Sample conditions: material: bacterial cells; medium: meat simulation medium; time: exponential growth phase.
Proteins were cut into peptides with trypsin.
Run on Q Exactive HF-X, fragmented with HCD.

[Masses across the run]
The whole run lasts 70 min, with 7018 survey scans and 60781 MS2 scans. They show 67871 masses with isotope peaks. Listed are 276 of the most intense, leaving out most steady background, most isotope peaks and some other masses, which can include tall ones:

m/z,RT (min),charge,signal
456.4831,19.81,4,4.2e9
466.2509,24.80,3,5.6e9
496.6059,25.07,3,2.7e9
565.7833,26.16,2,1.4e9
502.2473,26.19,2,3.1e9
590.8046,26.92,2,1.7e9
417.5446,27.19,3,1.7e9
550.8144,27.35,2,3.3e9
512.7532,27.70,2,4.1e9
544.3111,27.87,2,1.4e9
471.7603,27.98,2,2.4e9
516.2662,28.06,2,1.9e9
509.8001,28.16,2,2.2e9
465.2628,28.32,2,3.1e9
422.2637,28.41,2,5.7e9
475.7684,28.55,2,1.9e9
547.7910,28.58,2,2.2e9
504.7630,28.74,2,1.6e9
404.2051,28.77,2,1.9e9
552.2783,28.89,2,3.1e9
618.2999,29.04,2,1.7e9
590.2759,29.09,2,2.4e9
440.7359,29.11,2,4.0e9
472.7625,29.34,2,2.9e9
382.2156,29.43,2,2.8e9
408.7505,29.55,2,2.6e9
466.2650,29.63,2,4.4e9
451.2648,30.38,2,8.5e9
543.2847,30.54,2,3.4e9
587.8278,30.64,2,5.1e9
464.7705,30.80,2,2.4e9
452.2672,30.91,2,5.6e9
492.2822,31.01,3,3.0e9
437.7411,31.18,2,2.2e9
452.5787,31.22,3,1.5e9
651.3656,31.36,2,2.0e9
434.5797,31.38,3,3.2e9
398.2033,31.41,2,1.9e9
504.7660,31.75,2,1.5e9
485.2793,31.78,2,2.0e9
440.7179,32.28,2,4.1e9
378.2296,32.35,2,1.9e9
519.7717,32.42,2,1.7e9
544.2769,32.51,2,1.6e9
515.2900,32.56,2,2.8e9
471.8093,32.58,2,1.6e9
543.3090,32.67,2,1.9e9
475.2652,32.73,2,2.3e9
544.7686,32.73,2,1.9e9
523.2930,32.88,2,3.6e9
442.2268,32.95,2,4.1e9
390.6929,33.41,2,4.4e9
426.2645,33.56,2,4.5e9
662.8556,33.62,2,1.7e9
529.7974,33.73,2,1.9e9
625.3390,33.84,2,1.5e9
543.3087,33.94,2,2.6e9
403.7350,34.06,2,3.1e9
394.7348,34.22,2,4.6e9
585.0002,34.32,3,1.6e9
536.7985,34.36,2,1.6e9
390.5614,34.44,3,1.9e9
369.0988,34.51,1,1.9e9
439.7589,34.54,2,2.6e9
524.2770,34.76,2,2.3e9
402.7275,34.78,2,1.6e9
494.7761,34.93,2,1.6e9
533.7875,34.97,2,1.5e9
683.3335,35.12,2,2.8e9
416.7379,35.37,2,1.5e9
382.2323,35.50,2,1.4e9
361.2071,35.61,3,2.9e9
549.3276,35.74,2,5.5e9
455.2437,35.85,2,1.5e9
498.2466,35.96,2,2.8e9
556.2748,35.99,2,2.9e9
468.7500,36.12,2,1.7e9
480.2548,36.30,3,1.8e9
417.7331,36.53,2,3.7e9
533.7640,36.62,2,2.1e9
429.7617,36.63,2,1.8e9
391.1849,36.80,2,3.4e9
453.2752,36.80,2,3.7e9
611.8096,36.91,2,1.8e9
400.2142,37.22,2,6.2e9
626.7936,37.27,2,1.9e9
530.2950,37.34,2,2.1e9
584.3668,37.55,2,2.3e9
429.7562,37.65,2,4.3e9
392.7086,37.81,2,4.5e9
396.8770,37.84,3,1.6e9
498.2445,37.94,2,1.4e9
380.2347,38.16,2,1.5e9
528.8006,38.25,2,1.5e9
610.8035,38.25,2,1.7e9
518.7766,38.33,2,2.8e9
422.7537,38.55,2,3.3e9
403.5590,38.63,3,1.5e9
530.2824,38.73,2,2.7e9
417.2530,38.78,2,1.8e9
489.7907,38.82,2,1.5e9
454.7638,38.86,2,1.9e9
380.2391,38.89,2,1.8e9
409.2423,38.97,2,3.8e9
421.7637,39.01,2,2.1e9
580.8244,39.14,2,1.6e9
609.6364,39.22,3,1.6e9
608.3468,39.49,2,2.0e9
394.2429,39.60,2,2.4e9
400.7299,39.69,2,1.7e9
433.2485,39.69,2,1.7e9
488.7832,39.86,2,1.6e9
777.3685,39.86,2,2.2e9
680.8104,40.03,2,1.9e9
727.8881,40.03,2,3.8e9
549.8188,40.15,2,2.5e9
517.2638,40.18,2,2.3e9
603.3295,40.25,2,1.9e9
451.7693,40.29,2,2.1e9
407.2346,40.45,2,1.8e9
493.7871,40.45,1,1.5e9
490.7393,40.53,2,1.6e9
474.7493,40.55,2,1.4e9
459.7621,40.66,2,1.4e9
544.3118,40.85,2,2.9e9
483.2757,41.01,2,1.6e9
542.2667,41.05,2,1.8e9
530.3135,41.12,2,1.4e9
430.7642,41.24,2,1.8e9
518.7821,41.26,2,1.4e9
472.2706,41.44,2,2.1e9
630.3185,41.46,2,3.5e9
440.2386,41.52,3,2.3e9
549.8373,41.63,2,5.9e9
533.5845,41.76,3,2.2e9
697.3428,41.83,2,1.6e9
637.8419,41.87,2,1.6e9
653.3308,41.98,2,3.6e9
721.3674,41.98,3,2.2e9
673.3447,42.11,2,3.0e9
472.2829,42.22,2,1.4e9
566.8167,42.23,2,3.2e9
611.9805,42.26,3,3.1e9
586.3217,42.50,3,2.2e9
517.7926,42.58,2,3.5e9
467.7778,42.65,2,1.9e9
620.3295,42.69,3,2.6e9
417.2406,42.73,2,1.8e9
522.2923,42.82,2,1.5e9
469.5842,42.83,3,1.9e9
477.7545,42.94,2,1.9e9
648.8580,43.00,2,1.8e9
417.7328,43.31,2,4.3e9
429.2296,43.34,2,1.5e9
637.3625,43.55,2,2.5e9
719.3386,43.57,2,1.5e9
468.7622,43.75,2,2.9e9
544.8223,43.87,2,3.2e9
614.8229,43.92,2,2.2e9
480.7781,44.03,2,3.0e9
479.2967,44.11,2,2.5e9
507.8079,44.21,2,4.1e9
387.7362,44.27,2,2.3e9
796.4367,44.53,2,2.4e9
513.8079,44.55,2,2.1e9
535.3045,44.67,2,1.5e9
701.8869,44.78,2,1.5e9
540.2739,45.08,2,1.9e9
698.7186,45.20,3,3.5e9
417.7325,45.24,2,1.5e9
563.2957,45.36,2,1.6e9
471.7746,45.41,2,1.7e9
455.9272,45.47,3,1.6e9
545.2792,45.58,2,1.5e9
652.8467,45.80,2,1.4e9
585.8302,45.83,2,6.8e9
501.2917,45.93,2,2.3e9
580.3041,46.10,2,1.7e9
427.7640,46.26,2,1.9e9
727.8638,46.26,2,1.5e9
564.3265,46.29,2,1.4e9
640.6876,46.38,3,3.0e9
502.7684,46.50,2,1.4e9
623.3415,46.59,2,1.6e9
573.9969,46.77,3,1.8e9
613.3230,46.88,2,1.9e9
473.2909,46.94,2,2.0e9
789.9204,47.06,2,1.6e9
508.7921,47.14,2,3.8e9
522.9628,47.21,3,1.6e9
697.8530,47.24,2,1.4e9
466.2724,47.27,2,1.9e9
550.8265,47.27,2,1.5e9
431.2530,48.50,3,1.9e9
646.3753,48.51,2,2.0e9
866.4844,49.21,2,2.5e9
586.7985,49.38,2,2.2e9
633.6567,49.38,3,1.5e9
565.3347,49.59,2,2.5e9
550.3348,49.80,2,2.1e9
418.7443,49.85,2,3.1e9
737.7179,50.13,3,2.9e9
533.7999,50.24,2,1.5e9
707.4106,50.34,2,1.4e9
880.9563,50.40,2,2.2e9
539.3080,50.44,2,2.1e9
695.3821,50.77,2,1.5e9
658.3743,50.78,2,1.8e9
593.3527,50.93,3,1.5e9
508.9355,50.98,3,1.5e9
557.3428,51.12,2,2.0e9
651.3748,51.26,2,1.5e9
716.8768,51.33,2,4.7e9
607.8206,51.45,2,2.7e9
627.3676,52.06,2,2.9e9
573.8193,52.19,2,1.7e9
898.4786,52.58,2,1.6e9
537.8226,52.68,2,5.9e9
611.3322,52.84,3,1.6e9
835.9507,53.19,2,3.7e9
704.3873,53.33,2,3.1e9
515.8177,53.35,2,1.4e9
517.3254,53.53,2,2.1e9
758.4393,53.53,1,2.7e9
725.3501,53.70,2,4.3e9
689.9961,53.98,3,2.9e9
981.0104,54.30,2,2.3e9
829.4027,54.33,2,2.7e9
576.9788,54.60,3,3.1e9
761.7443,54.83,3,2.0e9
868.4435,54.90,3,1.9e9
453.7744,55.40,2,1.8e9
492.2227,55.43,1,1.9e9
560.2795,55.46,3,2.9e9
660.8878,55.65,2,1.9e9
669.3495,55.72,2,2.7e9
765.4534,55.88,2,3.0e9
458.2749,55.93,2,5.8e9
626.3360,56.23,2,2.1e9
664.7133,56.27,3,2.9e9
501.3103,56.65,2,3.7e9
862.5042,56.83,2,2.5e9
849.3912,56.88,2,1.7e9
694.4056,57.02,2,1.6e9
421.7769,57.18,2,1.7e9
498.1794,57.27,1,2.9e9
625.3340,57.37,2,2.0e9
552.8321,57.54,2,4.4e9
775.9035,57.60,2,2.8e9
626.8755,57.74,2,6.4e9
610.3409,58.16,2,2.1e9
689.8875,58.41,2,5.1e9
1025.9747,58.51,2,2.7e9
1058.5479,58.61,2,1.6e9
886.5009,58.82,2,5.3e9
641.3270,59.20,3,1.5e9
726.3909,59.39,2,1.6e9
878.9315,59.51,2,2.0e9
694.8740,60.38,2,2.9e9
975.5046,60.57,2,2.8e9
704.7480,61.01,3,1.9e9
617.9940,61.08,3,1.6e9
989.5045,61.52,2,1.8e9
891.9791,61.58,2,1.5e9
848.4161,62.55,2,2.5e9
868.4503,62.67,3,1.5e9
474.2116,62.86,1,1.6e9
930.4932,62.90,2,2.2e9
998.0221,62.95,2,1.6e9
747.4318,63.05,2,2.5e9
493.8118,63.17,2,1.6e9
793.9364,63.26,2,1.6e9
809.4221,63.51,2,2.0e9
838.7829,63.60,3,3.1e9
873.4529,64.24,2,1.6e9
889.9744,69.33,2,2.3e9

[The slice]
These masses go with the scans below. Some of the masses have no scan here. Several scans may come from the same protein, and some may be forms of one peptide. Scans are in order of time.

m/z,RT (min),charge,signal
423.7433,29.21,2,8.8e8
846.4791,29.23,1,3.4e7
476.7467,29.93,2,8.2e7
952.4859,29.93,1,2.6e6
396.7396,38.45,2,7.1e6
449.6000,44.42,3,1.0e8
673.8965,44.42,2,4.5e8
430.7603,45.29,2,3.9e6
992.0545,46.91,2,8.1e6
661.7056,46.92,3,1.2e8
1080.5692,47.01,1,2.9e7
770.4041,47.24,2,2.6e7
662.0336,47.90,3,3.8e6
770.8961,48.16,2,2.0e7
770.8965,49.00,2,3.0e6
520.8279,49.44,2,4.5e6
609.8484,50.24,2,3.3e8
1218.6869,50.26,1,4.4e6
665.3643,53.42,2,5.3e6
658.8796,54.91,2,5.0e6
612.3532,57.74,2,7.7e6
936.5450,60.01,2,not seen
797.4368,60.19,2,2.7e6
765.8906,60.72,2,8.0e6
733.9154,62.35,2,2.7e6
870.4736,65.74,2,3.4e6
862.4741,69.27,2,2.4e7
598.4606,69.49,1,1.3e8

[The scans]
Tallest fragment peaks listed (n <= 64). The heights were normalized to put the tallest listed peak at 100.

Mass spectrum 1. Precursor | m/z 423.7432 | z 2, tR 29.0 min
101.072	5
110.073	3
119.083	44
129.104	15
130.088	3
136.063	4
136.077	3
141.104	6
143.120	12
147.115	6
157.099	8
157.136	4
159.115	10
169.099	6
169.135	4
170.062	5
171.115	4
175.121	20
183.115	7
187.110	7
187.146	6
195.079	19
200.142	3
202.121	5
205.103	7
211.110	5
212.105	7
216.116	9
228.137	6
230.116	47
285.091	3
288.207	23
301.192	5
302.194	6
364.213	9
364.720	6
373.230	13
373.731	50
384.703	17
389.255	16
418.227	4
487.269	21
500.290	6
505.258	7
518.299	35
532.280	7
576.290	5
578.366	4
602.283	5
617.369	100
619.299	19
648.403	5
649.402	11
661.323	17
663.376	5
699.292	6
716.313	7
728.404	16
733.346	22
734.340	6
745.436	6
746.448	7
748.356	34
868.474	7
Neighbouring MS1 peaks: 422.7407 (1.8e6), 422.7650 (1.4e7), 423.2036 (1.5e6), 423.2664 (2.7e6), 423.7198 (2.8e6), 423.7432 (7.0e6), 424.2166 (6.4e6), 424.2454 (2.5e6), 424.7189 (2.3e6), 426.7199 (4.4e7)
Annotated peaks:
175.121: y1+ +R
288.207: y2+ +L
389.255: y3+ +T
518.299: y4+ +E
617.369: y5+ +V
745.436: y6+ +Q
230.116: b2+ +TQ
500.290: y4-H2O+
728.404: y6-NH3+
364.213: y6-H2O++
212.105: b2-H2O+
202.121: a2+
301.192: a3+
101.072: immonium Q
Match: TQVETLR
Posterior probability: 99%
From: ATP synthase subunit alpha (atpA, A0AB35FWJ9)

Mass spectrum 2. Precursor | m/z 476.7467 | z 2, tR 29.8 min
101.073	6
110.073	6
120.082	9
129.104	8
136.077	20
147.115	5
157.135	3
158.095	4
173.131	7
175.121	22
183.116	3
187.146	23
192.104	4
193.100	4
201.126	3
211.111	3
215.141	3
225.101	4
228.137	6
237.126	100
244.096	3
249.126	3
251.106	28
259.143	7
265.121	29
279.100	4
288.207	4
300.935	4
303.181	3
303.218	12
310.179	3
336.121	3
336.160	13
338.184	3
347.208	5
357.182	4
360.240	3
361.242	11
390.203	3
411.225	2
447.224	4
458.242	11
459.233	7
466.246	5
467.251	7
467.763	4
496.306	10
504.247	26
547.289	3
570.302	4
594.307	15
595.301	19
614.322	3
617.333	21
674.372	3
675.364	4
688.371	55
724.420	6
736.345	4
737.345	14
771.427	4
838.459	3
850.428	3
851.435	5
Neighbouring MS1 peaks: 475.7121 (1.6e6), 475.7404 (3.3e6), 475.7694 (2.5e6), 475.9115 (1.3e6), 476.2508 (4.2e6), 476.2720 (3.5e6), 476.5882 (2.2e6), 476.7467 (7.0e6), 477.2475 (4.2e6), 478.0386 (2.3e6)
Annotated peaks:
147.115: y1+ +K
390.203: y3+ +NE
447.224: y4+ +G
504.247: y5+ +G
617.333: y6+ +L
688.371: y7+ +A
851.435: y8+ +Y
265.121: b2+ +TY
336.160: b3+ +A
129.104: y1-H2O+
237.126: a2+
244.096: int NE
136.077: immonium Y
Match: TYALGGNEK
Posterior probability: 98%
From: Ribose ABC transporter permease (rbsC, A0A9Q3XU10)
Probably mixed in: LNEVAIHR (2+), giving y1+ 175.121, b2+ 228.137, b3+ 357.182, y4+ 496.306, y6+ 724.420, y7+ 838.459

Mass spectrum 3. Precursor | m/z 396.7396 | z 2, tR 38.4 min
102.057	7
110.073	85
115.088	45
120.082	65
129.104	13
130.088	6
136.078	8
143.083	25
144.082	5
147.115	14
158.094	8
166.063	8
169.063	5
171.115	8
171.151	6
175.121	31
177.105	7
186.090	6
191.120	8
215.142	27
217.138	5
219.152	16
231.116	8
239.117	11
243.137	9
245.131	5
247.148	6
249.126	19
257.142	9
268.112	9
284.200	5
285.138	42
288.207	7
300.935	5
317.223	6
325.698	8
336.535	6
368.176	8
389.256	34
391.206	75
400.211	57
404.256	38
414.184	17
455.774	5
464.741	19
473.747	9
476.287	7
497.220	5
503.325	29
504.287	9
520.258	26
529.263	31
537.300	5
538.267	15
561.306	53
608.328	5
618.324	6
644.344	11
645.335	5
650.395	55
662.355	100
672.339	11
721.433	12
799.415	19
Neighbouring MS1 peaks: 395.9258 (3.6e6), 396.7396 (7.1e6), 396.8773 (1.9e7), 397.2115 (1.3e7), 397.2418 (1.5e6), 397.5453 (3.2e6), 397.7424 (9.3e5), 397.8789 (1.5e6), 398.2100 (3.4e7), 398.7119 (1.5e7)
Annotated peaks:
147.115: y1+ +K
317.223: y3+ +GI
404.256: y4+ +S
503.325: y5+ +V
650.395: y6+ +F
325.698: y6++
721.433: y7+ +A
143.083: b2+ +AA
129.104: y1-H2O+
130.088: y1-NH3+
115.088: a2+
120.082: immonium F
Match: AAFVSGIK
Posterior probability: 99%
From: Ribose ABC transporter permease (rbsC, A0A9Q3XU10)
Probably mixed in: IEFHTGDTLR (3+), giving y1+ 175.121, b2+ 243.137, y2+ 288.207, y3+ 389.256, y4+ 504.287, y5+ 561.306, y6+ 662.355, y7+ 799.415

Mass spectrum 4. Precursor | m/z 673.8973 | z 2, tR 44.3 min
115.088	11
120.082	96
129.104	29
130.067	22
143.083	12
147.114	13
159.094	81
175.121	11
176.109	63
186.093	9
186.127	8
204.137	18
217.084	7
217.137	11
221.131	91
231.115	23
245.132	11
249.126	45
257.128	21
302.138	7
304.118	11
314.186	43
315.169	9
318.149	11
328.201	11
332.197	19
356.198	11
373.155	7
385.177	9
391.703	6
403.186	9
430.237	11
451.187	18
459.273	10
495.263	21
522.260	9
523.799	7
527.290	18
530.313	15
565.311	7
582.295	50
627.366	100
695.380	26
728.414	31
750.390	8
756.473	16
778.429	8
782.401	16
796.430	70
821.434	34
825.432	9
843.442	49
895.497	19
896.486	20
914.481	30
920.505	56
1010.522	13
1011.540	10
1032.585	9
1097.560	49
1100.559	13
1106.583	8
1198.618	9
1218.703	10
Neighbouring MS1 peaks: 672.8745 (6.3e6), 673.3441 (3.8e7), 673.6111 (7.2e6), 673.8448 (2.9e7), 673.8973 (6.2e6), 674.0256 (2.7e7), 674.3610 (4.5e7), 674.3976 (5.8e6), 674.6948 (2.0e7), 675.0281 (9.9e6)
Annotated peaks:
147.114: y1+ +K
756.473: y7+
1032.585: y9+ +FE
129.104: y1-H2O+
120.082: immonium F
Match: KSVFEPLQTGIK
Posterior probability: 90%
From: ATP synthase subunit alpha (atpA, A0AB35FWJ9)

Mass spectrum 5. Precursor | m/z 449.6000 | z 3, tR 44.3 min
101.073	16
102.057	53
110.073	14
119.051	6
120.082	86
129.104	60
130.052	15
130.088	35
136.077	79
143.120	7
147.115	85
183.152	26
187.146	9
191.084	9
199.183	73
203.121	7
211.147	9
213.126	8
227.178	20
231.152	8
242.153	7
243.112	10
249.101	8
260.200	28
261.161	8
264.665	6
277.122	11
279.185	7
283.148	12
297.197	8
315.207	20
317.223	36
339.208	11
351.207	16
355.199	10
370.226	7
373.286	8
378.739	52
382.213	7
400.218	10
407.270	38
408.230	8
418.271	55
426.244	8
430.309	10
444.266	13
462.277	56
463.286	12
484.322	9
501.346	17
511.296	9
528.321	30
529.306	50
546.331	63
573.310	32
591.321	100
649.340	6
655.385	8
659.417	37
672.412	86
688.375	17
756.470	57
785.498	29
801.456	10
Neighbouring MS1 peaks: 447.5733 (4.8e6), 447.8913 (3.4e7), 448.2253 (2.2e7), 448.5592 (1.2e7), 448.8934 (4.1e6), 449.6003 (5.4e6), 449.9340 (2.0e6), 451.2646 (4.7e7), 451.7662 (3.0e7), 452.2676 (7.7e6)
Annotated peaks:
147.115: y1+ +K
260.200: y2+ +I
317.223: y3+ +G
418.271: y4+ +T
546.331: y5+ +Q
659.417: y6+ +L
756.470: y7+ +P
378.739: y7++
315.207: b3+ +KSV
462.277: b4+ +F
591.321: b5+ +E
688.375: b6+ +P
801.456: b7+ +L
129.104: y1-H2O+
130.088: y1-NH3+
528.321: y5-H2O+
529.306: y5-NH3+
264.665: y5-H2O++
370.226: y7-NH3++
297.197: b3-H2O+
444.266: b4-H2O+
573.310: b5-H2O+
183.152: int PL-CO
211.147: int PL
242.153: int LQ
277.122: int FE
339.208: int PLQ
101.073: immonium Q
102.057: immonium E
120.082: immonium F
Match: KSVFEPLQTGIK
Posterior probability: 99%
From: ATP synthase subunit alpha (atpA, A0AB35FWJ9)

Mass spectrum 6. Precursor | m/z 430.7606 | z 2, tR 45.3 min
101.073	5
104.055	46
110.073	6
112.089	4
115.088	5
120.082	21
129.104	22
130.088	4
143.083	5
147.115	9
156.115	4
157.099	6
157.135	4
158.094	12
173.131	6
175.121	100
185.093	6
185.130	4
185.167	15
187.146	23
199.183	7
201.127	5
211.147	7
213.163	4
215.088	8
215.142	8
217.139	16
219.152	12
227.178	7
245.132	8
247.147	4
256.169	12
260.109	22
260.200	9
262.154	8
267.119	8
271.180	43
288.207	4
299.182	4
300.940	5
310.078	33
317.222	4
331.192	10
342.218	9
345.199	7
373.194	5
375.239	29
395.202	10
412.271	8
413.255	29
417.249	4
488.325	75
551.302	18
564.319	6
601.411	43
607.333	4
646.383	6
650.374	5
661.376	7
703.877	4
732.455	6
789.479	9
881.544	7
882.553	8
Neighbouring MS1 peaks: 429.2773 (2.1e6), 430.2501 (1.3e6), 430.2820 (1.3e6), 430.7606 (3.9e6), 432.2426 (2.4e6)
Annotated peaks:
175.121: y1+ +R
262.154: y2+ +S
375.239: y3+ +I
488.325: y4+ +L
601.411: y5+ +I
732.455: y6+ +M
789.479: y7+ +G
260.109: b3+ +AGM
373.194: b4+ +I
158.094: y1-NH3+
101.073: a2+
345.199: a4+
173.131: int IS-CO
199.183: int IL-CO
201.127: int IS
227.178: int IL
104.055: immonium M
112.089: immonium R-NH3
Match: AGMILISR
Posterior probability: 99%
From: Ribose ABC transporter permease (rbsC, A0A9Q3XU10)

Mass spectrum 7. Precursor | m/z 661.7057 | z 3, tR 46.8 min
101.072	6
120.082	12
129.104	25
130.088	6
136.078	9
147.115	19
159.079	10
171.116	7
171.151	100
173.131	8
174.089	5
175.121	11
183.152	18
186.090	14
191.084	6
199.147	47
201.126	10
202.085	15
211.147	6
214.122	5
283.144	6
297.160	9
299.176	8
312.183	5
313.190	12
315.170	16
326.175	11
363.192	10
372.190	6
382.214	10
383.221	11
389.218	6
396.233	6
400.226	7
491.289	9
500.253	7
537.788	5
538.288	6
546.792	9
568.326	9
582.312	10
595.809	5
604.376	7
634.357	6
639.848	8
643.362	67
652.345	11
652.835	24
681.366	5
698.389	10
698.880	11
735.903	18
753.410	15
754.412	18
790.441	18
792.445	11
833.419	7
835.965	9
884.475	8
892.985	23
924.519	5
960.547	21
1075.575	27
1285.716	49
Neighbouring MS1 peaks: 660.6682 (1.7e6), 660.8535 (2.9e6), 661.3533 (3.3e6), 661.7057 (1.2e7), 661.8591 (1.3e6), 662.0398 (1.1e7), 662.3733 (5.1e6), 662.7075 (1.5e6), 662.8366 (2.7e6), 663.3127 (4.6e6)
Annotated peaks:
147.115: y1+ +K
363.192: y3+ +TD
491.289: y4+ +K
604.376: y5+ +I
790.441: y7+ +GE
960.547: y9+ +GL
1075.575: y10+ +D
538.288: y10++
1285.716: y12+ +PI
643.362: y12++
735.903: y14++ +GQ
792.445: y15++ +L
835.965: y16++ +S
892.985: y17++ +N
199.147: b2+ +VV
313.190: b3+ +N
400.226: b4+ +S
698.389: b7+ +LGQ
129.104: y1-H2O+
130.088: y1-NH3+
634.357: y12-H2O++
698.880: y13-NH3++
884.475: y17-NH3++
382.214: b4-H2O+
681.366: b7-NH3+
171.151: a2+
171.116: int LG
173.131: int SL-CO
174.089: int NS-CO
183.152: int PI-CO
186.090: int GQ
201.126: int SL
202.085: int NS
211.147: int PI
214.122: int VN
283.144: int GQP
297.160: int NSL-H2O
299.176: int LGQ
315.170: int NSL
326.175: int PID
372.190: int NSLG
101.072: immonium Q
Match: VVNSLGQPIDGLGEIKTDK
Posterior probability: 99%
From: ATP synthase subunit alpha (atpA, A0AB35FWJ9)

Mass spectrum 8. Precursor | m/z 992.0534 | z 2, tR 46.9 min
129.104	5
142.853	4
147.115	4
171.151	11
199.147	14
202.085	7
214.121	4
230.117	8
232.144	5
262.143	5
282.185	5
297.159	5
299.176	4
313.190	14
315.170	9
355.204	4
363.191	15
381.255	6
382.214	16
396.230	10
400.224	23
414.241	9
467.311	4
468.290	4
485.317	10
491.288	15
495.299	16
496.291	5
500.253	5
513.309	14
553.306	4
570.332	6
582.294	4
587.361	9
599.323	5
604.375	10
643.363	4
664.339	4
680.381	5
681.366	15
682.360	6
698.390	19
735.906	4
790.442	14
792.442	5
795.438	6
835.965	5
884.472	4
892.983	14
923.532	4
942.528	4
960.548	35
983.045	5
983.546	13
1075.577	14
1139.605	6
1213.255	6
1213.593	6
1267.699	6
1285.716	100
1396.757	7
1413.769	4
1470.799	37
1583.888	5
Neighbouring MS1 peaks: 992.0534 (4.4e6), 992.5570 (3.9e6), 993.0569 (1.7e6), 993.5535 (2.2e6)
The same neutral mass as scan 7, in a different charge state and at about the same time. The peaks in common include scan 7's y9+, y10+, y12+, y12++, y14++, y15++, y16++ and y17++.
Annotated peaks:
147.115: y1+ +K
262.143: y2+ +D
363.191: y3+ +T
491.288: y4+ +K
604.375: y5+ +I
790.442: y7+ +GE
960.548: y9+ +GL
1075.577: y10+ +D
1285.716: y12+ +PI
643.363: y12++
1413.769: y13+ +Q
1470.799: y14+ +G
735.906: y14++
1583.888: y15+ +L
792.442: y15++
835.965: y16++ +S
892.983: y17++ +N
199.147: b2+ +VV
313.190: b3+ +N
400.224: b4+ +S
513.309: b5+ +L
570.332: b6+ +G
698.390: b7+ +Q
795.438: b8+ +P
129.104: y1-H2O+
942.528: y9-H2O+
1267.699: y12-H2O+
1396.757: y13-NH3+
884.472: y17-NH3++
382.214: b4-H2O+
495.299: b5-H2O+
553.306: b6-NH3+
680.381: b7-H2O+
681.366: b7-NH3+
171.151: a2+
485.317: a5+
983.045: p-H2O++
983.546: p-NH3++
202.085: int NS
214.121: int VN
297.159: int NSL-H2O
299.176: int LGQ
315.170: int NSL
396.230: int LGQP
414.241: int VNSL
Match: VVNSLGQPIDGLGEIKTDK
Posterior probability: 99%
From: ATP synthase subunit alpha (atpA, A0AB35FWJ9)

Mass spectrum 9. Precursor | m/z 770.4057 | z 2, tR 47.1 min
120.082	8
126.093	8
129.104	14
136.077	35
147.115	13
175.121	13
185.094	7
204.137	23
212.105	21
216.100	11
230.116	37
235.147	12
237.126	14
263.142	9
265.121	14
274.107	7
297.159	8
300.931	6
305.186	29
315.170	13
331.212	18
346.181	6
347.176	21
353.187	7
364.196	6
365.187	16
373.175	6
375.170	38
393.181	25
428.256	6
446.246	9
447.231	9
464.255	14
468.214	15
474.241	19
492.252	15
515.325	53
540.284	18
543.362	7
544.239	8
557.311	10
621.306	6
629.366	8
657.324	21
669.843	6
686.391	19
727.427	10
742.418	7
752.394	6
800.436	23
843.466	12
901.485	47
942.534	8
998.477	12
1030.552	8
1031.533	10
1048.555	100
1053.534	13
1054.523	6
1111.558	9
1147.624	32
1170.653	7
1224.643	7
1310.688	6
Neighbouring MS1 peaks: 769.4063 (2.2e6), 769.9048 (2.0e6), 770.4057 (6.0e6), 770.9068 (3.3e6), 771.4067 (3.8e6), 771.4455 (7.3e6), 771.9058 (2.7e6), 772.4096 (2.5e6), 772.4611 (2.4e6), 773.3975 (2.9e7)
Annotated peaks:
147.115: y1+ +K
204.137: y2+ +G
305.186: y3+ +T
515.325: y5+ +PI
629.366: y6+ +N
686.391: y7+ +G
800.436: y8+ +N
901.485: y9+ +T
1048.555: y10+ +F
1147.624: y11+ +V
1310.688: y12+ +Y
230.116: b3+ +GAT
393.181: b4+ +Y
492.252: b5+ +V
129.104: y1-H2O+
1030.552: y10-H2O+
1031.533: y10-NH3+
212.105: b3-H2O+
375.170: b4-H2O+
474.241: b5-H2O+
621.306: b6-H2O+
365.187: a4+
464.255: a5+
216.100: int TN
235.147: int YV-CO
237.126: int TY-CO
263.142: int YV
265.121: int TY
120.082: immonium F
136.077: immonium Y
Match: GATYVFTNGNPITGK
Posterior probability: 99%
From: Ribose ABC transporter permease (rbsC, A0A9Q3XU10)

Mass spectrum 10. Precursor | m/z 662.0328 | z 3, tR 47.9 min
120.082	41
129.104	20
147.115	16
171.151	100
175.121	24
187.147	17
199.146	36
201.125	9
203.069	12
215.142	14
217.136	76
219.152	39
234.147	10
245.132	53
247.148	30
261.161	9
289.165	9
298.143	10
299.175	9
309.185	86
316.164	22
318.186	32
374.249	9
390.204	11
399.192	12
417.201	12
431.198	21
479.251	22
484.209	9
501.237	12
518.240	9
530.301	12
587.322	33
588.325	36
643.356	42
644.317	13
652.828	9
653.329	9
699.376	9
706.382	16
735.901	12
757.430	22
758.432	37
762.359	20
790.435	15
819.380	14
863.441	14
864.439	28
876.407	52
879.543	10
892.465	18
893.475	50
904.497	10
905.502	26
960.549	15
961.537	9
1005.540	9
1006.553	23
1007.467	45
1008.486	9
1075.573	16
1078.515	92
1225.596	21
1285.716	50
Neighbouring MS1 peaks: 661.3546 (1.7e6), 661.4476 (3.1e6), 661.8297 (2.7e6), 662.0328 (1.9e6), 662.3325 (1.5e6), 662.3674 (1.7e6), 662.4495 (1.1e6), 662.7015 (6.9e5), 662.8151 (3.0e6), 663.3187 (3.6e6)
Against scan 7, the neutral mass is about 0.98 Da heavier. Recurring here: that scan's b2+, y1+, y7+, y9+, y10+, y12+, y12++ and y14++. Shifted by that mass, divided by the ion's charge: that scan's b7+ to 699.376, y17++ to 893.475.
Annotated peaks:
147.115: y1+ +K
790.435: y7+
960.549: y9+ +GL
1075.573: y10+ +D
1285.716: y12+ +PI
643.356: y12++
735.901: y14++ +GQ
893.475: y17++ +N[Deamidated]SL
199.146: b2+ +VV
699.376: b7+
129.104: y1-H2O+
171.151: a2+
299.175: int LGQ
Match: VVN[Deamidated]SLGQPIDGLGEIKTDK
Posterior probability: 85%
From: ATP synthase subunit alpha (atpA, A0AB35FWJ9)

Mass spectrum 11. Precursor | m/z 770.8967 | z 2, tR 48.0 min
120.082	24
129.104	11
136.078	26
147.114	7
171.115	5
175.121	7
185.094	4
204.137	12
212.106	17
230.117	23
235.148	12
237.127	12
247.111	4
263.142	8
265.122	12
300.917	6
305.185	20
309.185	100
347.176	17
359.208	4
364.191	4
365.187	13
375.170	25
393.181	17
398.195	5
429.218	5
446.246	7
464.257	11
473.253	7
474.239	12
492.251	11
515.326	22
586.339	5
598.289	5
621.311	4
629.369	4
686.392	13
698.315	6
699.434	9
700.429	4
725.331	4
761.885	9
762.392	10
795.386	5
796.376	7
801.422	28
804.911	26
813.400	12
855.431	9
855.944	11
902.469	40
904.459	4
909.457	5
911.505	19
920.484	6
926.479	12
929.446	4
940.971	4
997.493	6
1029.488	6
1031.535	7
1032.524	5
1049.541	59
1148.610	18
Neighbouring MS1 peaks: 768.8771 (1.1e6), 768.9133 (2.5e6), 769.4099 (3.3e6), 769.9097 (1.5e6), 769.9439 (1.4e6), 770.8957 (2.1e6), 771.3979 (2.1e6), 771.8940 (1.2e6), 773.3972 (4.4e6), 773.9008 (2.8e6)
Against scan 9, this peptide measures about 0.98 Da heavier. Shared peaks include scan 9's b4+, b5+, y1+, y2+, y3+, y5+, y6+ and y7+. Shifted by that mass: scan 9's y8+ to 801.422, y9+ to 902.469, y10+ to 1049.541, y11+ to 1148.610.
Annotated peaks:
147.114: y1+ +K
204.137: y2+ +G
305.185: y3+ +T
515.326: y5+ +PI
629.369: y6+ +N
686.392: y7+ +G
801.422: y8+ +N[Deamidated]
902.469: y9+ +T
1049.541: y10+ +F
1148.610: y11+ +V
230.117: b3+ +GAT
393.181: b4+ +Y
492.251: b5+ +V
129.104: y1-H2O+
1031.535: y10-H2O+
212.106: b3-H2O+
375.170: b4-H2O+
474.239: b5-H2O+
621.311: b6-H2O+
365.187: a4+
464.257: a5+
761.885: p-H2O++
235.148: int YV-CO
237.127: int TY-CO
247.111: int TY-H2O
263.142: int YV
265.122: int TY
364.191: int TYV
120.082: immonium F
136.078: immonium Y
762.392: p-H2O++ 13C
Match: GATYVFTN[Deamidated]GNPITGK
Posterior probability: 99%
From: Ribose ABC transporter permease (rbsC, A0A9Q3XU10)

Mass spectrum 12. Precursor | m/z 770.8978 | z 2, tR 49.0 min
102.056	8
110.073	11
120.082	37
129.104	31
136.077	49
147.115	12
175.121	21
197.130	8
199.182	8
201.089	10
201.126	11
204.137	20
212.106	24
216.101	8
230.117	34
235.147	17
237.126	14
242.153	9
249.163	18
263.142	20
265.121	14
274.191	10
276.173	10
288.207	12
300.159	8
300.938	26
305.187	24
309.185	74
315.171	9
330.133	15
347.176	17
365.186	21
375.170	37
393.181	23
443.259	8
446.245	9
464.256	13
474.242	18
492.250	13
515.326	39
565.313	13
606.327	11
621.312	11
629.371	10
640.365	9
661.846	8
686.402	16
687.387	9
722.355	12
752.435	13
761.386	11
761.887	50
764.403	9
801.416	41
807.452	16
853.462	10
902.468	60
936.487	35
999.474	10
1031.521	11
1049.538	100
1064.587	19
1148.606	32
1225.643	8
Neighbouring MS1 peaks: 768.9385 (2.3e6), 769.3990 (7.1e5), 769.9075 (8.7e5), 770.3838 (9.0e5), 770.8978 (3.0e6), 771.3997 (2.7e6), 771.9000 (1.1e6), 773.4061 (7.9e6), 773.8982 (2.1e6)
The same precursor as scan 11. Recurring here: scan 11's y2+, y3+, y5+, y6+, y8+, y9+, y10+ and y11+.
Annotated peaks:
147.115: y1+ +K
204.137: y2+ +G
305.187: y3+ +T
515.326: y5+ +PI
629.371: y6+ +N
801.416: y8+ +N[Deamidated]G
902.468: y9+ +T
1049.538: y10+ +F
1148.606: y11+ +V
230.117: b3+ +GAT
393.181: b4+ +Y
492.250: b5+ +V
129.104: y1-H2O+
1031.521: y10-H2O+
212.106: b3-H2O+
375.170: b4-H2O+
474.242: b5-H2O+
621.312: b6-H2O+
722.355: b7-H2O+
365.186: a4+
464.256: a5+
761.887: p-H2O++
235.147: int YV-CO
237.126: int TY-CO
263.142: int YV
265.121: int TY
120.082: immonium F
136.077: immonium Y
Match: GATYVFTN[Deamidated]GNPITGK
Posterior probability: 95%
From: Ribose ABC transporter permease (rbsC, A0A9Q3XU10)

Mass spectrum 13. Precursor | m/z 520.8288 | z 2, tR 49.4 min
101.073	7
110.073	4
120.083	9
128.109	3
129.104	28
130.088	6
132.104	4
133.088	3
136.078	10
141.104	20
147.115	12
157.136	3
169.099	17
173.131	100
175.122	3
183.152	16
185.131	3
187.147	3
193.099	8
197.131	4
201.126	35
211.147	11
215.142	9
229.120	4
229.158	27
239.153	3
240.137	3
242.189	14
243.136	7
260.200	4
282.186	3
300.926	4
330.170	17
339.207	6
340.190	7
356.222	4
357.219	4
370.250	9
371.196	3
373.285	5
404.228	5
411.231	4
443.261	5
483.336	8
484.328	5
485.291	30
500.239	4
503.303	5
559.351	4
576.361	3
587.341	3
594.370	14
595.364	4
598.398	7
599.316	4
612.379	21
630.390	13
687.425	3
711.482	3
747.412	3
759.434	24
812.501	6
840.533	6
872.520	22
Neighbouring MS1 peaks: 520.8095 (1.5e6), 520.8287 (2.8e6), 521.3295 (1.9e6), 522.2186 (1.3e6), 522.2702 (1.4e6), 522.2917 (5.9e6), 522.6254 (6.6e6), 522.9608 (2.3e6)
Annotated peaks:
132.104: y1+ +L
229.158: y2+ +P
357.219: y3+ +Q
598.398: y5+ +LK
711.482: y6+ +I
840.533: y7+ +E
201.126: b2+ +TV
330.170: b3+ +E
443.261: b4+ +I
812.501: b7+ +LKQ
211.147: y2-H2O+
339.207: y3-H2O+
340.190: y3-NH3+
173.131: a2+
356.222: int EIL
370.250: int LKQ
483.336: int ILKQ
101.073: immonium Q
Match: TVEILKQPL
Posterior probability: 99%
From: ATP synthase subunit alpha (atpA, A0AB35FWJ9)

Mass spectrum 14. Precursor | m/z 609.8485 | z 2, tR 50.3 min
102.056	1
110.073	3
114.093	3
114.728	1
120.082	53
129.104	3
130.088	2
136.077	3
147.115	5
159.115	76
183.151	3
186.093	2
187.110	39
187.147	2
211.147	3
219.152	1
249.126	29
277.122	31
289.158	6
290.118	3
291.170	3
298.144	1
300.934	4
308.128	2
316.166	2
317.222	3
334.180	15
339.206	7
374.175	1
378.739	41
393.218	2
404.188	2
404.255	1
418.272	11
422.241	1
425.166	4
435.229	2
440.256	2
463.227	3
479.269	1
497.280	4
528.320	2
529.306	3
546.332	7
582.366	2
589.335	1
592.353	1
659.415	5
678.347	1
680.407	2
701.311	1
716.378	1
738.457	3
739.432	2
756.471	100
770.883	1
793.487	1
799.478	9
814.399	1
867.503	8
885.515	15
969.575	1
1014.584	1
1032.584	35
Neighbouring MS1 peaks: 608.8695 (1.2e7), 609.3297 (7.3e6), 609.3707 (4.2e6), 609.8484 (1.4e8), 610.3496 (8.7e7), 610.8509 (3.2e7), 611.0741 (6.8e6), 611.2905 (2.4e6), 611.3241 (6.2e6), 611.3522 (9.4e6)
Relative to scan 5, the neutral mass is about 128.10 Da lighter. Recurring here: scan 5's y1+, y3+, y4+, y5+, y6+, y7+ and y7++. Moved by the same mass: scan 5's b3+ to 187.110 (b2+ here), b4+ to 334.180 (b3+ here), b5+ to 463.227 (b4+ here).
Annotated peaks:
147.115: y1+ +K
317.222: y3+ +GI
418.272: y4+ +T
546.332: y5+ +Q
659.415: y6+ +L
756.471: y7+ +P
378.739: y7++
885.515: y8+ +E
1032.584: y9+ +F
187.110: b2+ +SV
334.180: b3+ +F
463.227: b4+ +E
129.104: y1-H2O+
130.088: y1-NH3+
528.320: y5-H2O+
529.306: y5-NH3+
738.457: y7-H2O+
867.503: y8-H2O+
1014.584: y9-H2O+
316.166: b3-H2O+
159.115: a2+
435.229: a4+
183.151: int PL-CO
211.147: int PL
249.126: int FE-CO
277.122: int FE
339.206: int PLQ
374.175: int FEP
440.256: int PLQT
497.280: int PLQTG
102.056: immonium E
120.082: immonium F
Match: SVFEPLQTGIK
Posterior probability: 99%
From: ATP synthase subunit alpha (atpA, A0AB35FWJ9)

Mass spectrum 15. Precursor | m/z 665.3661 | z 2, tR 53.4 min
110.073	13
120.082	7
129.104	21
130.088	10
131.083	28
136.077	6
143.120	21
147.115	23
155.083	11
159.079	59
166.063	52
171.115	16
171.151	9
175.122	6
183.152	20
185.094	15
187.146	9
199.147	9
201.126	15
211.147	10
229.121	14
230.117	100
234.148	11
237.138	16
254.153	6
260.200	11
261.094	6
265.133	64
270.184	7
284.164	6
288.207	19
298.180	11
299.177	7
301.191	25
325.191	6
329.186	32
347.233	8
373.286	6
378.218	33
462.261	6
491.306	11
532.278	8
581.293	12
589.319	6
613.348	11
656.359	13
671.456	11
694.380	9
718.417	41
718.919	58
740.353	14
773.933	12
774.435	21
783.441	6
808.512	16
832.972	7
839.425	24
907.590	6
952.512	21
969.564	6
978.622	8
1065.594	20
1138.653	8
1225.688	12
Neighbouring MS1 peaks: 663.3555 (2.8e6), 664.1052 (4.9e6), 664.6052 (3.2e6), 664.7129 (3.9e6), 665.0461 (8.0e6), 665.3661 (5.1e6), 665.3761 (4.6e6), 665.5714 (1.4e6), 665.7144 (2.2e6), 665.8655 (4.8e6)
Annotated peaks:
147.115: y1+ +K
234.148: y2+ +S
347.233: y3+ +L
462.261: y4+ +D
740.353: y6+ +YD
839.425: y7+ +V
952.512: y8+ +I
1065.594: y9+ +L
166.063: b1+ +[Formyl]-H
265.133: b2+ +V
378.218: b3+ +L
491.306: b4+ +I
129.104: y1-H2O+
130.088: y1-NH3+
237.138: a2+
656.359: p-H2O++
110.073: immonium H
136.077: immonium Y
Match: [Formyl]-HVLIVYDDLSK
Posterior probability: 90%
From: ATP synthase subunit alpha (atpA, A0AB35FWJ9)

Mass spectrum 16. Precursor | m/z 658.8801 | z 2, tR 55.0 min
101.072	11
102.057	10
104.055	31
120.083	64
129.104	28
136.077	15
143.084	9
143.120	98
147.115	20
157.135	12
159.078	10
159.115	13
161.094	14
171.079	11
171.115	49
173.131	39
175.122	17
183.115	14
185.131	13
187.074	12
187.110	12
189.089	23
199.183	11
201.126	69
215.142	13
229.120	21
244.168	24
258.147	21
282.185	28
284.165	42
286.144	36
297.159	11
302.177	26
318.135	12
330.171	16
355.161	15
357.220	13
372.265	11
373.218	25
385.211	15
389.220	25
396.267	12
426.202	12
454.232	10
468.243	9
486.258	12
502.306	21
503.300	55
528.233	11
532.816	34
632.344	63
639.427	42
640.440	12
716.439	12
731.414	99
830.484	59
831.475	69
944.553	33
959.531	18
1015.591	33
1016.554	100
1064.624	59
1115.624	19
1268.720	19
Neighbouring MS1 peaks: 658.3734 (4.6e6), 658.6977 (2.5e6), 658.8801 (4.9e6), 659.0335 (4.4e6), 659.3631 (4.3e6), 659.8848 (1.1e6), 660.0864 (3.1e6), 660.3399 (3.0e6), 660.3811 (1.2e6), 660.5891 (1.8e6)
Annotated peaks:
147.115: y1+ +K
389.220: y3+ +NQ
502.306: y4+ +L
716.439: y6+ +TI
831.475: y7+ +D
944.553: y8+ +I
1015.591: y9+ +A
189.089: b2+ +TS
302.177: b3+ +L
129.104: y1-H2O+
258.147: y2-NH3+
171.079: b2-H2O+
284.165: b3-H2O+
161.094: a2+
101.072: immonium Q
Match: TSLAIDTILNQK
Posterior probability: 75%
Close rivals: TSIAIDTIINQK (confidence 15%)
From: ATP synthase subunit alpha (atpA, A0AB35FWJ9)

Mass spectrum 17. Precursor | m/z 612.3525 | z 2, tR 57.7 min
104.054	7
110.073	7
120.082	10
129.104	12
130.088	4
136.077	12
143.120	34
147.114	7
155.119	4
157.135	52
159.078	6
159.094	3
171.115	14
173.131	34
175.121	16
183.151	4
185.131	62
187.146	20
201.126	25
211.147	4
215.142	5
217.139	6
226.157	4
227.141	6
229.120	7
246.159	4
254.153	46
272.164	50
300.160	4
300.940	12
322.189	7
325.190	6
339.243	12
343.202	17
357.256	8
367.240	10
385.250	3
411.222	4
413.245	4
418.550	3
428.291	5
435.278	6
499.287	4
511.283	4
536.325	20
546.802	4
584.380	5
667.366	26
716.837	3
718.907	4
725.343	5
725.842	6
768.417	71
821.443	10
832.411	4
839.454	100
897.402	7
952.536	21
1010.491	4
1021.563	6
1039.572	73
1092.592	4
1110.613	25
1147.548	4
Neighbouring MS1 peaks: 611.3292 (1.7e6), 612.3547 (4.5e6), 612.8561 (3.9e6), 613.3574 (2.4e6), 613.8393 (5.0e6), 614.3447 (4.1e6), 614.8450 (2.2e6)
Annotated peaks:
175.121: y1+ +R
322.189: y2+ +F
435.278: y3+ +I
536.325: y4+ +T
667.366: y5+ +M
768.417: y6+ +T
839.454: y7+ +A
952.536: y8+ +L
1039.572: y9+ +S
1110.613: y10+ +A
185.131: b2+ +IA
272.164: b3+ +S
385.250: b4+ +L
821.443: y7-H2O+
411.222: y7-H2O++
1021.563: y9-H2O+
511.283: y9-H2O++
1092.592: y10-H2O+
546.802: y10-H2O++
254.153: b3-H2O+
367.240: b4-H2O+
157.135: a2+
357.256: a4+
159.078: int AS
173.131: int SL-CO
187.146: int TI-CO
201.126: int SL
215.142: int TI
343.202: int ASLA
104.054: immonium M
120.082: immonium F
Match: IASLATMTIFR
Posterior probability: 99%
From: Ribose ABC transporter permease (rbsC, A0A9Q3XU10)

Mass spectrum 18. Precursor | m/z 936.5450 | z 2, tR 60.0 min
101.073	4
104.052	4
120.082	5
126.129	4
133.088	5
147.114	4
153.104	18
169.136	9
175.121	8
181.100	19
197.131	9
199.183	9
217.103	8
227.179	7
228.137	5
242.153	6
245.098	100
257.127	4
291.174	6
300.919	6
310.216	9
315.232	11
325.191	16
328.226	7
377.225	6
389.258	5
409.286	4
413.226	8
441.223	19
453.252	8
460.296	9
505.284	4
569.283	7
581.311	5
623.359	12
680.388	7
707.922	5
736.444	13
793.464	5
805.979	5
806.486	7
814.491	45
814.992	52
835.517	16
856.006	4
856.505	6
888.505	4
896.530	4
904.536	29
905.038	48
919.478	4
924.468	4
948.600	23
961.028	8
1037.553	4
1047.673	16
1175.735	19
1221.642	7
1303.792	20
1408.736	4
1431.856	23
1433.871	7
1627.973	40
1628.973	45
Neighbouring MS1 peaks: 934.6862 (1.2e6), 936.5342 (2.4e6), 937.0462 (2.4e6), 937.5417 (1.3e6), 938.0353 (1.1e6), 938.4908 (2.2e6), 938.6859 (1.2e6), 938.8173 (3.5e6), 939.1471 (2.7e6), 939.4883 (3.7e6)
Annotated peaks:
175.121: y1+ +R
389.258: y3+ +LT
460.296: y4+ +A
623.359: y5+ +Y
736.444: y6+ +L
835.517: y7+ +V
948.600: y8+ +I
1047.673: y9+ +V
1175.735: y10+ +Q
1303.792: y11+ +Q
1431.856: y12+ +Q
1627.973: y14+ +PV
814.491: y14++
245.098: b2+ +PM[Oxidation]
441.223: b4+ +PV
569.283: b5+ +Q
924.468: b8+ +QQV
1037.553: b9+ +I
707.922: y12-NH3++
805.979: y14-NH3++
181.100: b2-CH4SO+
377.225: b4-CH4SO+
505.284: b5-CH4SO+
217.103: a2+
413.226: a4+
904.536: p-CH4SO++
169.136: int PV-CO
197.131: int PV
228.137: int VQ
257.127: int QQ
325.191: int PVQ
453.252: int PVQQ
581.311: int PVQQQ
101.073: immonium Q
104.052: immonium M
806.486: y14-NH3++ 13C
814.992: y14++ 13C
905.038: p-CH4SO++ 13C
1628.973: y14+ 13C
Match: PM[Oxidation]PVQQQVIVLYALTR
Posterior probability: 85%
From: ATP synthase subunit alpha (atpA, A0AB35FWJ9)

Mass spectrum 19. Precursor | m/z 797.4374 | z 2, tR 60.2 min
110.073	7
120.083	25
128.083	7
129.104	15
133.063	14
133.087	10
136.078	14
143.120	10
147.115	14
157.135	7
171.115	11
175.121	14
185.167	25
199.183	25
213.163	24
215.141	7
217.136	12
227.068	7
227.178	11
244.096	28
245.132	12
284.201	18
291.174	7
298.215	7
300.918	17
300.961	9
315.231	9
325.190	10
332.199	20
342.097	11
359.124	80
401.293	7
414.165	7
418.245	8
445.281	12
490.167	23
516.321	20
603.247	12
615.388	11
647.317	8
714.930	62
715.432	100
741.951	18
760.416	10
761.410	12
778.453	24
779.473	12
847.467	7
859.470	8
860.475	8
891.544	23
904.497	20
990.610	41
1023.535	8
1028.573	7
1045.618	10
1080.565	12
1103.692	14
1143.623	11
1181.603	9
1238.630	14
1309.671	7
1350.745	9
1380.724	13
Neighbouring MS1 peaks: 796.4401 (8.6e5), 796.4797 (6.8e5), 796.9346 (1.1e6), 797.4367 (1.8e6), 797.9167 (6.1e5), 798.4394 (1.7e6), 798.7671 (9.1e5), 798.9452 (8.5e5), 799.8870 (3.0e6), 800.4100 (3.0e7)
Annotated peaks:
147.115: y1+ +K
332.199: y3+ +GQ
445.281: y4+ +I
516.321: y5+ +A
615.388: y6+ +V
778.453: y7+ +Y
891.544: y8+ +I
990.610: y9+ +V
1103.692: y10+ +I
244.096: b2+ +DQ
359.124: b3+ +D
490.167: b4+ +M
603.247: b5+ +I
129.104: y1-H2O+
227.068: b2-NH3+
342.097: b3-NH3+
284.201: int VAI
136.078: immonium Y
Match: DQDMIVIYVAIGQK with an M+1 precursor
Posterior probability: 99%
From: ATP synthase subunit alpha (atpA, A0AB35FWJ9)

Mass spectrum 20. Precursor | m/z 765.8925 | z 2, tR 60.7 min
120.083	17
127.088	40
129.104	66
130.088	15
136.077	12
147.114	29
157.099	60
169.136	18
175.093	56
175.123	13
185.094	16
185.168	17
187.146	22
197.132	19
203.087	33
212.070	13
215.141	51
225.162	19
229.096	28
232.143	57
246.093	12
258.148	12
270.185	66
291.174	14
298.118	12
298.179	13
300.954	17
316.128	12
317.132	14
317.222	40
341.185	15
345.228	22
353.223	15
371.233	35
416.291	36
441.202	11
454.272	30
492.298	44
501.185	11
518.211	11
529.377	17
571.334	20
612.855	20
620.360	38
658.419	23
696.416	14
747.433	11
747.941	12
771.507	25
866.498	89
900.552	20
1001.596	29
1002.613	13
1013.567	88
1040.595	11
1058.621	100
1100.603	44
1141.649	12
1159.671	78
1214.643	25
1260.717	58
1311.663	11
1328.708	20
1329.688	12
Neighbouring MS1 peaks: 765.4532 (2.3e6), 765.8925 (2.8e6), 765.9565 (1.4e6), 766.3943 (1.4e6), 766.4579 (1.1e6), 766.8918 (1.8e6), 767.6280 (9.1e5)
Annotated peaks:
175.123: y1+ +R
232.143: y2+ +G
345.228: y3+ +I
492.298: y4+ +F
620.360: y5+ +Q
866.498: y7+ +VF
1013.567: y8+ +F
1100.603: y9+ +S
1214.643: y10+ +N
203.087: b2+ +AM
317.132: b3+ +N
518.211: b5+ +NS
1311.663: y11-NH3+
501.185: b5-NH3+
175.093: a2+
298.118: int NNS-H2O
316.128: int NNS
120.083: immonium F
Match: AMNNSFVFQFIGR
Posterior probability: 99%
From: Ribose ABC transporter permease (rbsC, A0A9Q3XU10)
Probably mixed in: GVLTTGTEIEIVGLK (2+), giving y1+ 147.114, b2+ 157.099, b3+ 270.185, y3+ 317.222, b4+ 371.233, y4+ 416.291, y5+ 529.377, y6+ 658.419, y7+ 771.507, y8+ 900.552, y9+ 1001.596, y10+ 1058.621, y11+ 1159.671, y12+ 1260.717

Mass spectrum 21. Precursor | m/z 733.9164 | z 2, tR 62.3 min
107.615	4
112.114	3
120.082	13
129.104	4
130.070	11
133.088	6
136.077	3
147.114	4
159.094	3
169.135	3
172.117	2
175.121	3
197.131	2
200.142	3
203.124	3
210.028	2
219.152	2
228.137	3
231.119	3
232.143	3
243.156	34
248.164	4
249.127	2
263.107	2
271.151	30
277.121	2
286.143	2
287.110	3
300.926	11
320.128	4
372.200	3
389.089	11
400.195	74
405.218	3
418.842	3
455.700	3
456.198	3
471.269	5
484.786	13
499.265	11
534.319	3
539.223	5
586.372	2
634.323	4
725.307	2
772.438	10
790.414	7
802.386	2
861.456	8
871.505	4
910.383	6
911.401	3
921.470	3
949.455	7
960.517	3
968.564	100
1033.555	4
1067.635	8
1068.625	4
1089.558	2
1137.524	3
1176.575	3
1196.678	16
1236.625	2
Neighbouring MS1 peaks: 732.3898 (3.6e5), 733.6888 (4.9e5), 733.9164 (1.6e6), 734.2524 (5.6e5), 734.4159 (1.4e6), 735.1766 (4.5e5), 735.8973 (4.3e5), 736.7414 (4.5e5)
Annotated peaks:
175.121: y1+ +R
232.143: y2+ +G
586.372: y5+ +QLI
772.438: y7+ +GE
871.505: y8+ +V
968.564: y9+ +P
484.786: y9++
1067.635: y10+ +V
534.319: y10++
1196.678: y11+ +E
271.151: b2+ +[Delta:H(2)C(2)]-IM
400.195: b3+ +E
499.265: b4+ +V
112.114: a1+
243.156: a2+
372.200: a3+
471.269: a4+
169.135: int VP-CO
197.131: int VP
286.143: int VGE
Match: [Delta:H(2)C(2)]-IMEVPVGEQLIGR
Posterior probability: 85%
From: ATP synthase subunit alpha (atpA, A0AB35FWJ9)

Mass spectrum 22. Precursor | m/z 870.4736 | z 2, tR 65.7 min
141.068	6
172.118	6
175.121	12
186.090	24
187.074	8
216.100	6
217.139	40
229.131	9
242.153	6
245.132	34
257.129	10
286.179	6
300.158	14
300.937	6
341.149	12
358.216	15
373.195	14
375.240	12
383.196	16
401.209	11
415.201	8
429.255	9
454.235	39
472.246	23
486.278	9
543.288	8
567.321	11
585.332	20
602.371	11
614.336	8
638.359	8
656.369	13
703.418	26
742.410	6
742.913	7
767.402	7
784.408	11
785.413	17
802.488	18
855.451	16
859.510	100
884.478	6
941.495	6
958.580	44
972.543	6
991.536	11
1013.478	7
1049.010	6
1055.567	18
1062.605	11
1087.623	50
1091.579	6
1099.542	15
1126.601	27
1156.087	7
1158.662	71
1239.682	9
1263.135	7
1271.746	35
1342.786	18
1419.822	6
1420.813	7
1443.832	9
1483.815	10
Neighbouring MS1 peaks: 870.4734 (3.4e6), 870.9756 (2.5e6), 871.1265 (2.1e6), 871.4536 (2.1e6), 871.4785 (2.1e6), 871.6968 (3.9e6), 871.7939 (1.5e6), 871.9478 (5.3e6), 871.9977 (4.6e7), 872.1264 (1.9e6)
Annotated peaks:
175.121: y1+ +R
784.408: y6+
855.451: y7+ +A
1055.567: y9+ +SL
1126.601: y10+ +A
1239.682: y11+ +I
1483.815: y13+ +PF
742.410: y13++
186.090: b3+ +GGA
257.129: b4+ +A
614.336: b7+ +PFI
1062.605: y10-CH4SO+
1419.822: y13-CH4SO+
229.131: a4+
742.913: y13++ 13C
Match: GGAAPFIASLATM[Oxidation]TIFR
Posterior probability: 90%
From: Ribose ABC transporter permease (rbsC, A0A9Q3XU10)

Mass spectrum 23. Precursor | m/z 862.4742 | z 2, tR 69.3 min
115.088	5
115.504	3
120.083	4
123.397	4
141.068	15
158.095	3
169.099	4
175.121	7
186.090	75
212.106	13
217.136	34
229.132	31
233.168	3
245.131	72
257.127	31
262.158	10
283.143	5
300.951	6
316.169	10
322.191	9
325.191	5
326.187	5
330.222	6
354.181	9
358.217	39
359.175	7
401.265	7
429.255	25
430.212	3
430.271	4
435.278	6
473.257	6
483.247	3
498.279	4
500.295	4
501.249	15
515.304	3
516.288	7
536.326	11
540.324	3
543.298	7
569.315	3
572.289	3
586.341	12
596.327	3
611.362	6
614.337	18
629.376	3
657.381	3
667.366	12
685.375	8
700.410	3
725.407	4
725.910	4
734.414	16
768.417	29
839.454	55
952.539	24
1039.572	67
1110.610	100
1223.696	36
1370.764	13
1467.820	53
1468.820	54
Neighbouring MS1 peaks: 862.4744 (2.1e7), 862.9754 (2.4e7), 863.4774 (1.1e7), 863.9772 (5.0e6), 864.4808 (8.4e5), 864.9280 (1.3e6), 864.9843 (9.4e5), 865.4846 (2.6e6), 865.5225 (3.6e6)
Relative to scan 22, this peptide measures about 16.00 Da lighter. Recurring here: that scan's b3+, b4+, b7+ and y1+. Moved by the same mass: scan 22's y6+ to 768.417, y7+ to 839.454, y9+ to 1039.572, y10+ to 1110.610, y11+ to 1223.696.
Annotated peaks:
175.121: y1+ +R
322.191: y2+ +F
435.278: y3+ +I
536.326: y4+ +T
667.366: y5+ +M
768.417: y6+ +T
839.454: y7+ +A
952.539: y8+ +L
1039.572: y9+ +S
1110.610: y10+ +A
1223.696: y11+ +I
1370.764: y12+ +F
1467.820: y13+ +P
734.414: y13++
186.090: b3+ +GGA
257.127: b4+ +A
354.181: b5+ +P
501.249: b6+ +F
614.337: b7+ +I
685.375: b8+ +A
725.407: y13-H2O++
596.327: b7-H2O+
158.095: a3+
229.132: a4+
326.187: a5+
473.257: a6+
586.341: a7+
657.381: a8+
169.099: int AP
217.136: int PF-CO
245.131: int PF
316.169: int APF
358.217: int PFI
429.255: int APFI
516.288: int PFIAS
629.376: int PFIASL
120.083: immonium F
725.910: y13-H2O++ 13C
1468.820: y13+ 13C
Match: GGAAPFIASLATMTIFR
Posterior probability: 99%
From: Ribose ABC transporter permease (rbsC, A0A9Q3XU10)

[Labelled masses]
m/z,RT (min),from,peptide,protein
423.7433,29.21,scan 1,TQVETLR,atpA
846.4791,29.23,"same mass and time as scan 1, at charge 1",TQVETLR,atpA
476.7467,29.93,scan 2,TYALGGNEK,rbsC
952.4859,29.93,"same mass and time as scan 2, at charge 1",TYALGGNEK,rbsC
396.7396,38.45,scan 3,AAFVSGIK,rbsC
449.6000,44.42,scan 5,KSVFEPLQTGIK,atpA
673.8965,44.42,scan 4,KSVFEPLQTGIK,atpA
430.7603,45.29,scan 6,AGMILISR,rbsC
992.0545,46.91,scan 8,VVNSLGQPIDGLGEIKTDK,atpA
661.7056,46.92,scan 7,VVNSLGQPIDGLGEIKTDK,atpA
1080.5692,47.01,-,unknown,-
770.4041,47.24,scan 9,GATYVFTNGNPITGK,rbsC
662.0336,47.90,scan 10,VVN[Deamidated]SLGQPIDGLGEIKTDK,atpA
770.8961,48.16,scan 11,GATYVFTN[Deamidated]GNPITGK,rbsC
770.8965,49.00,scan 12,GATYVFTN[Deamidated]GNPITGK,rbsC
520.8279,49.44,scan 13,TVEILKQPL,atpA
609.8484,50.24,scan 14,SVFEPLQTGIK,atpA
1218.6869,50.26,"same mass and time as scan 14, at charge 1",SVFEPLQTGIK,atpA
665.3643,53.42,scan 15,[Formyl]-HVLIVYDDLSK,atpA
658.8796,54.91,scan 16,TSLAIDTILNQK (I or L uncertain),atpA
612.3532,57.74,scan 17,IASLATMTIFR,rbsC
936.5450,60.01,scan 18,PM[Oxidation]PVQQQVIVLYALTR,atpA
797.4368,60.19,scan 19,DQDMIVIYVAIGQK with an M+1 precursor,atpA
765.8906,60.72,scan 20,AMNNSFVFQFIGR,rbsC
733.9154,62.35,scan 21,[Delta:H(2)C(2)]-IMEVPVGEQLIGR,atpA
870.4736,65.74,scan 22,GGAAPFIASLATM[Oxidation]TIFR,rbsC
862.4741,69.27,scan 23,GGAAPFIASLATMTIFR,rbsC
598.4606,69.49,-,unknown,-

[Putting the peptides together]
- Scans 1, 4, 5, 7, 8, 10, 13, 14, 15, 16, 18, 19 and 21: 10 peptides of ATP synthase subunit alpha (atpA, A0AB35FWJ9). These scans cover residues 94-125, 140-151, 176-201, 207-213, 255-265, 416-424 and 427-442 of its 504 residues.
- Scans 2, 3, 6, 9, 11, 12, 17, 20, 22 and 23: 7 peptides of Ribose ABC transporter permease (rbsC, A0A9Q3XU10). These scans cover residues 128-172, 205-221 and 240-247 of its 328 residues.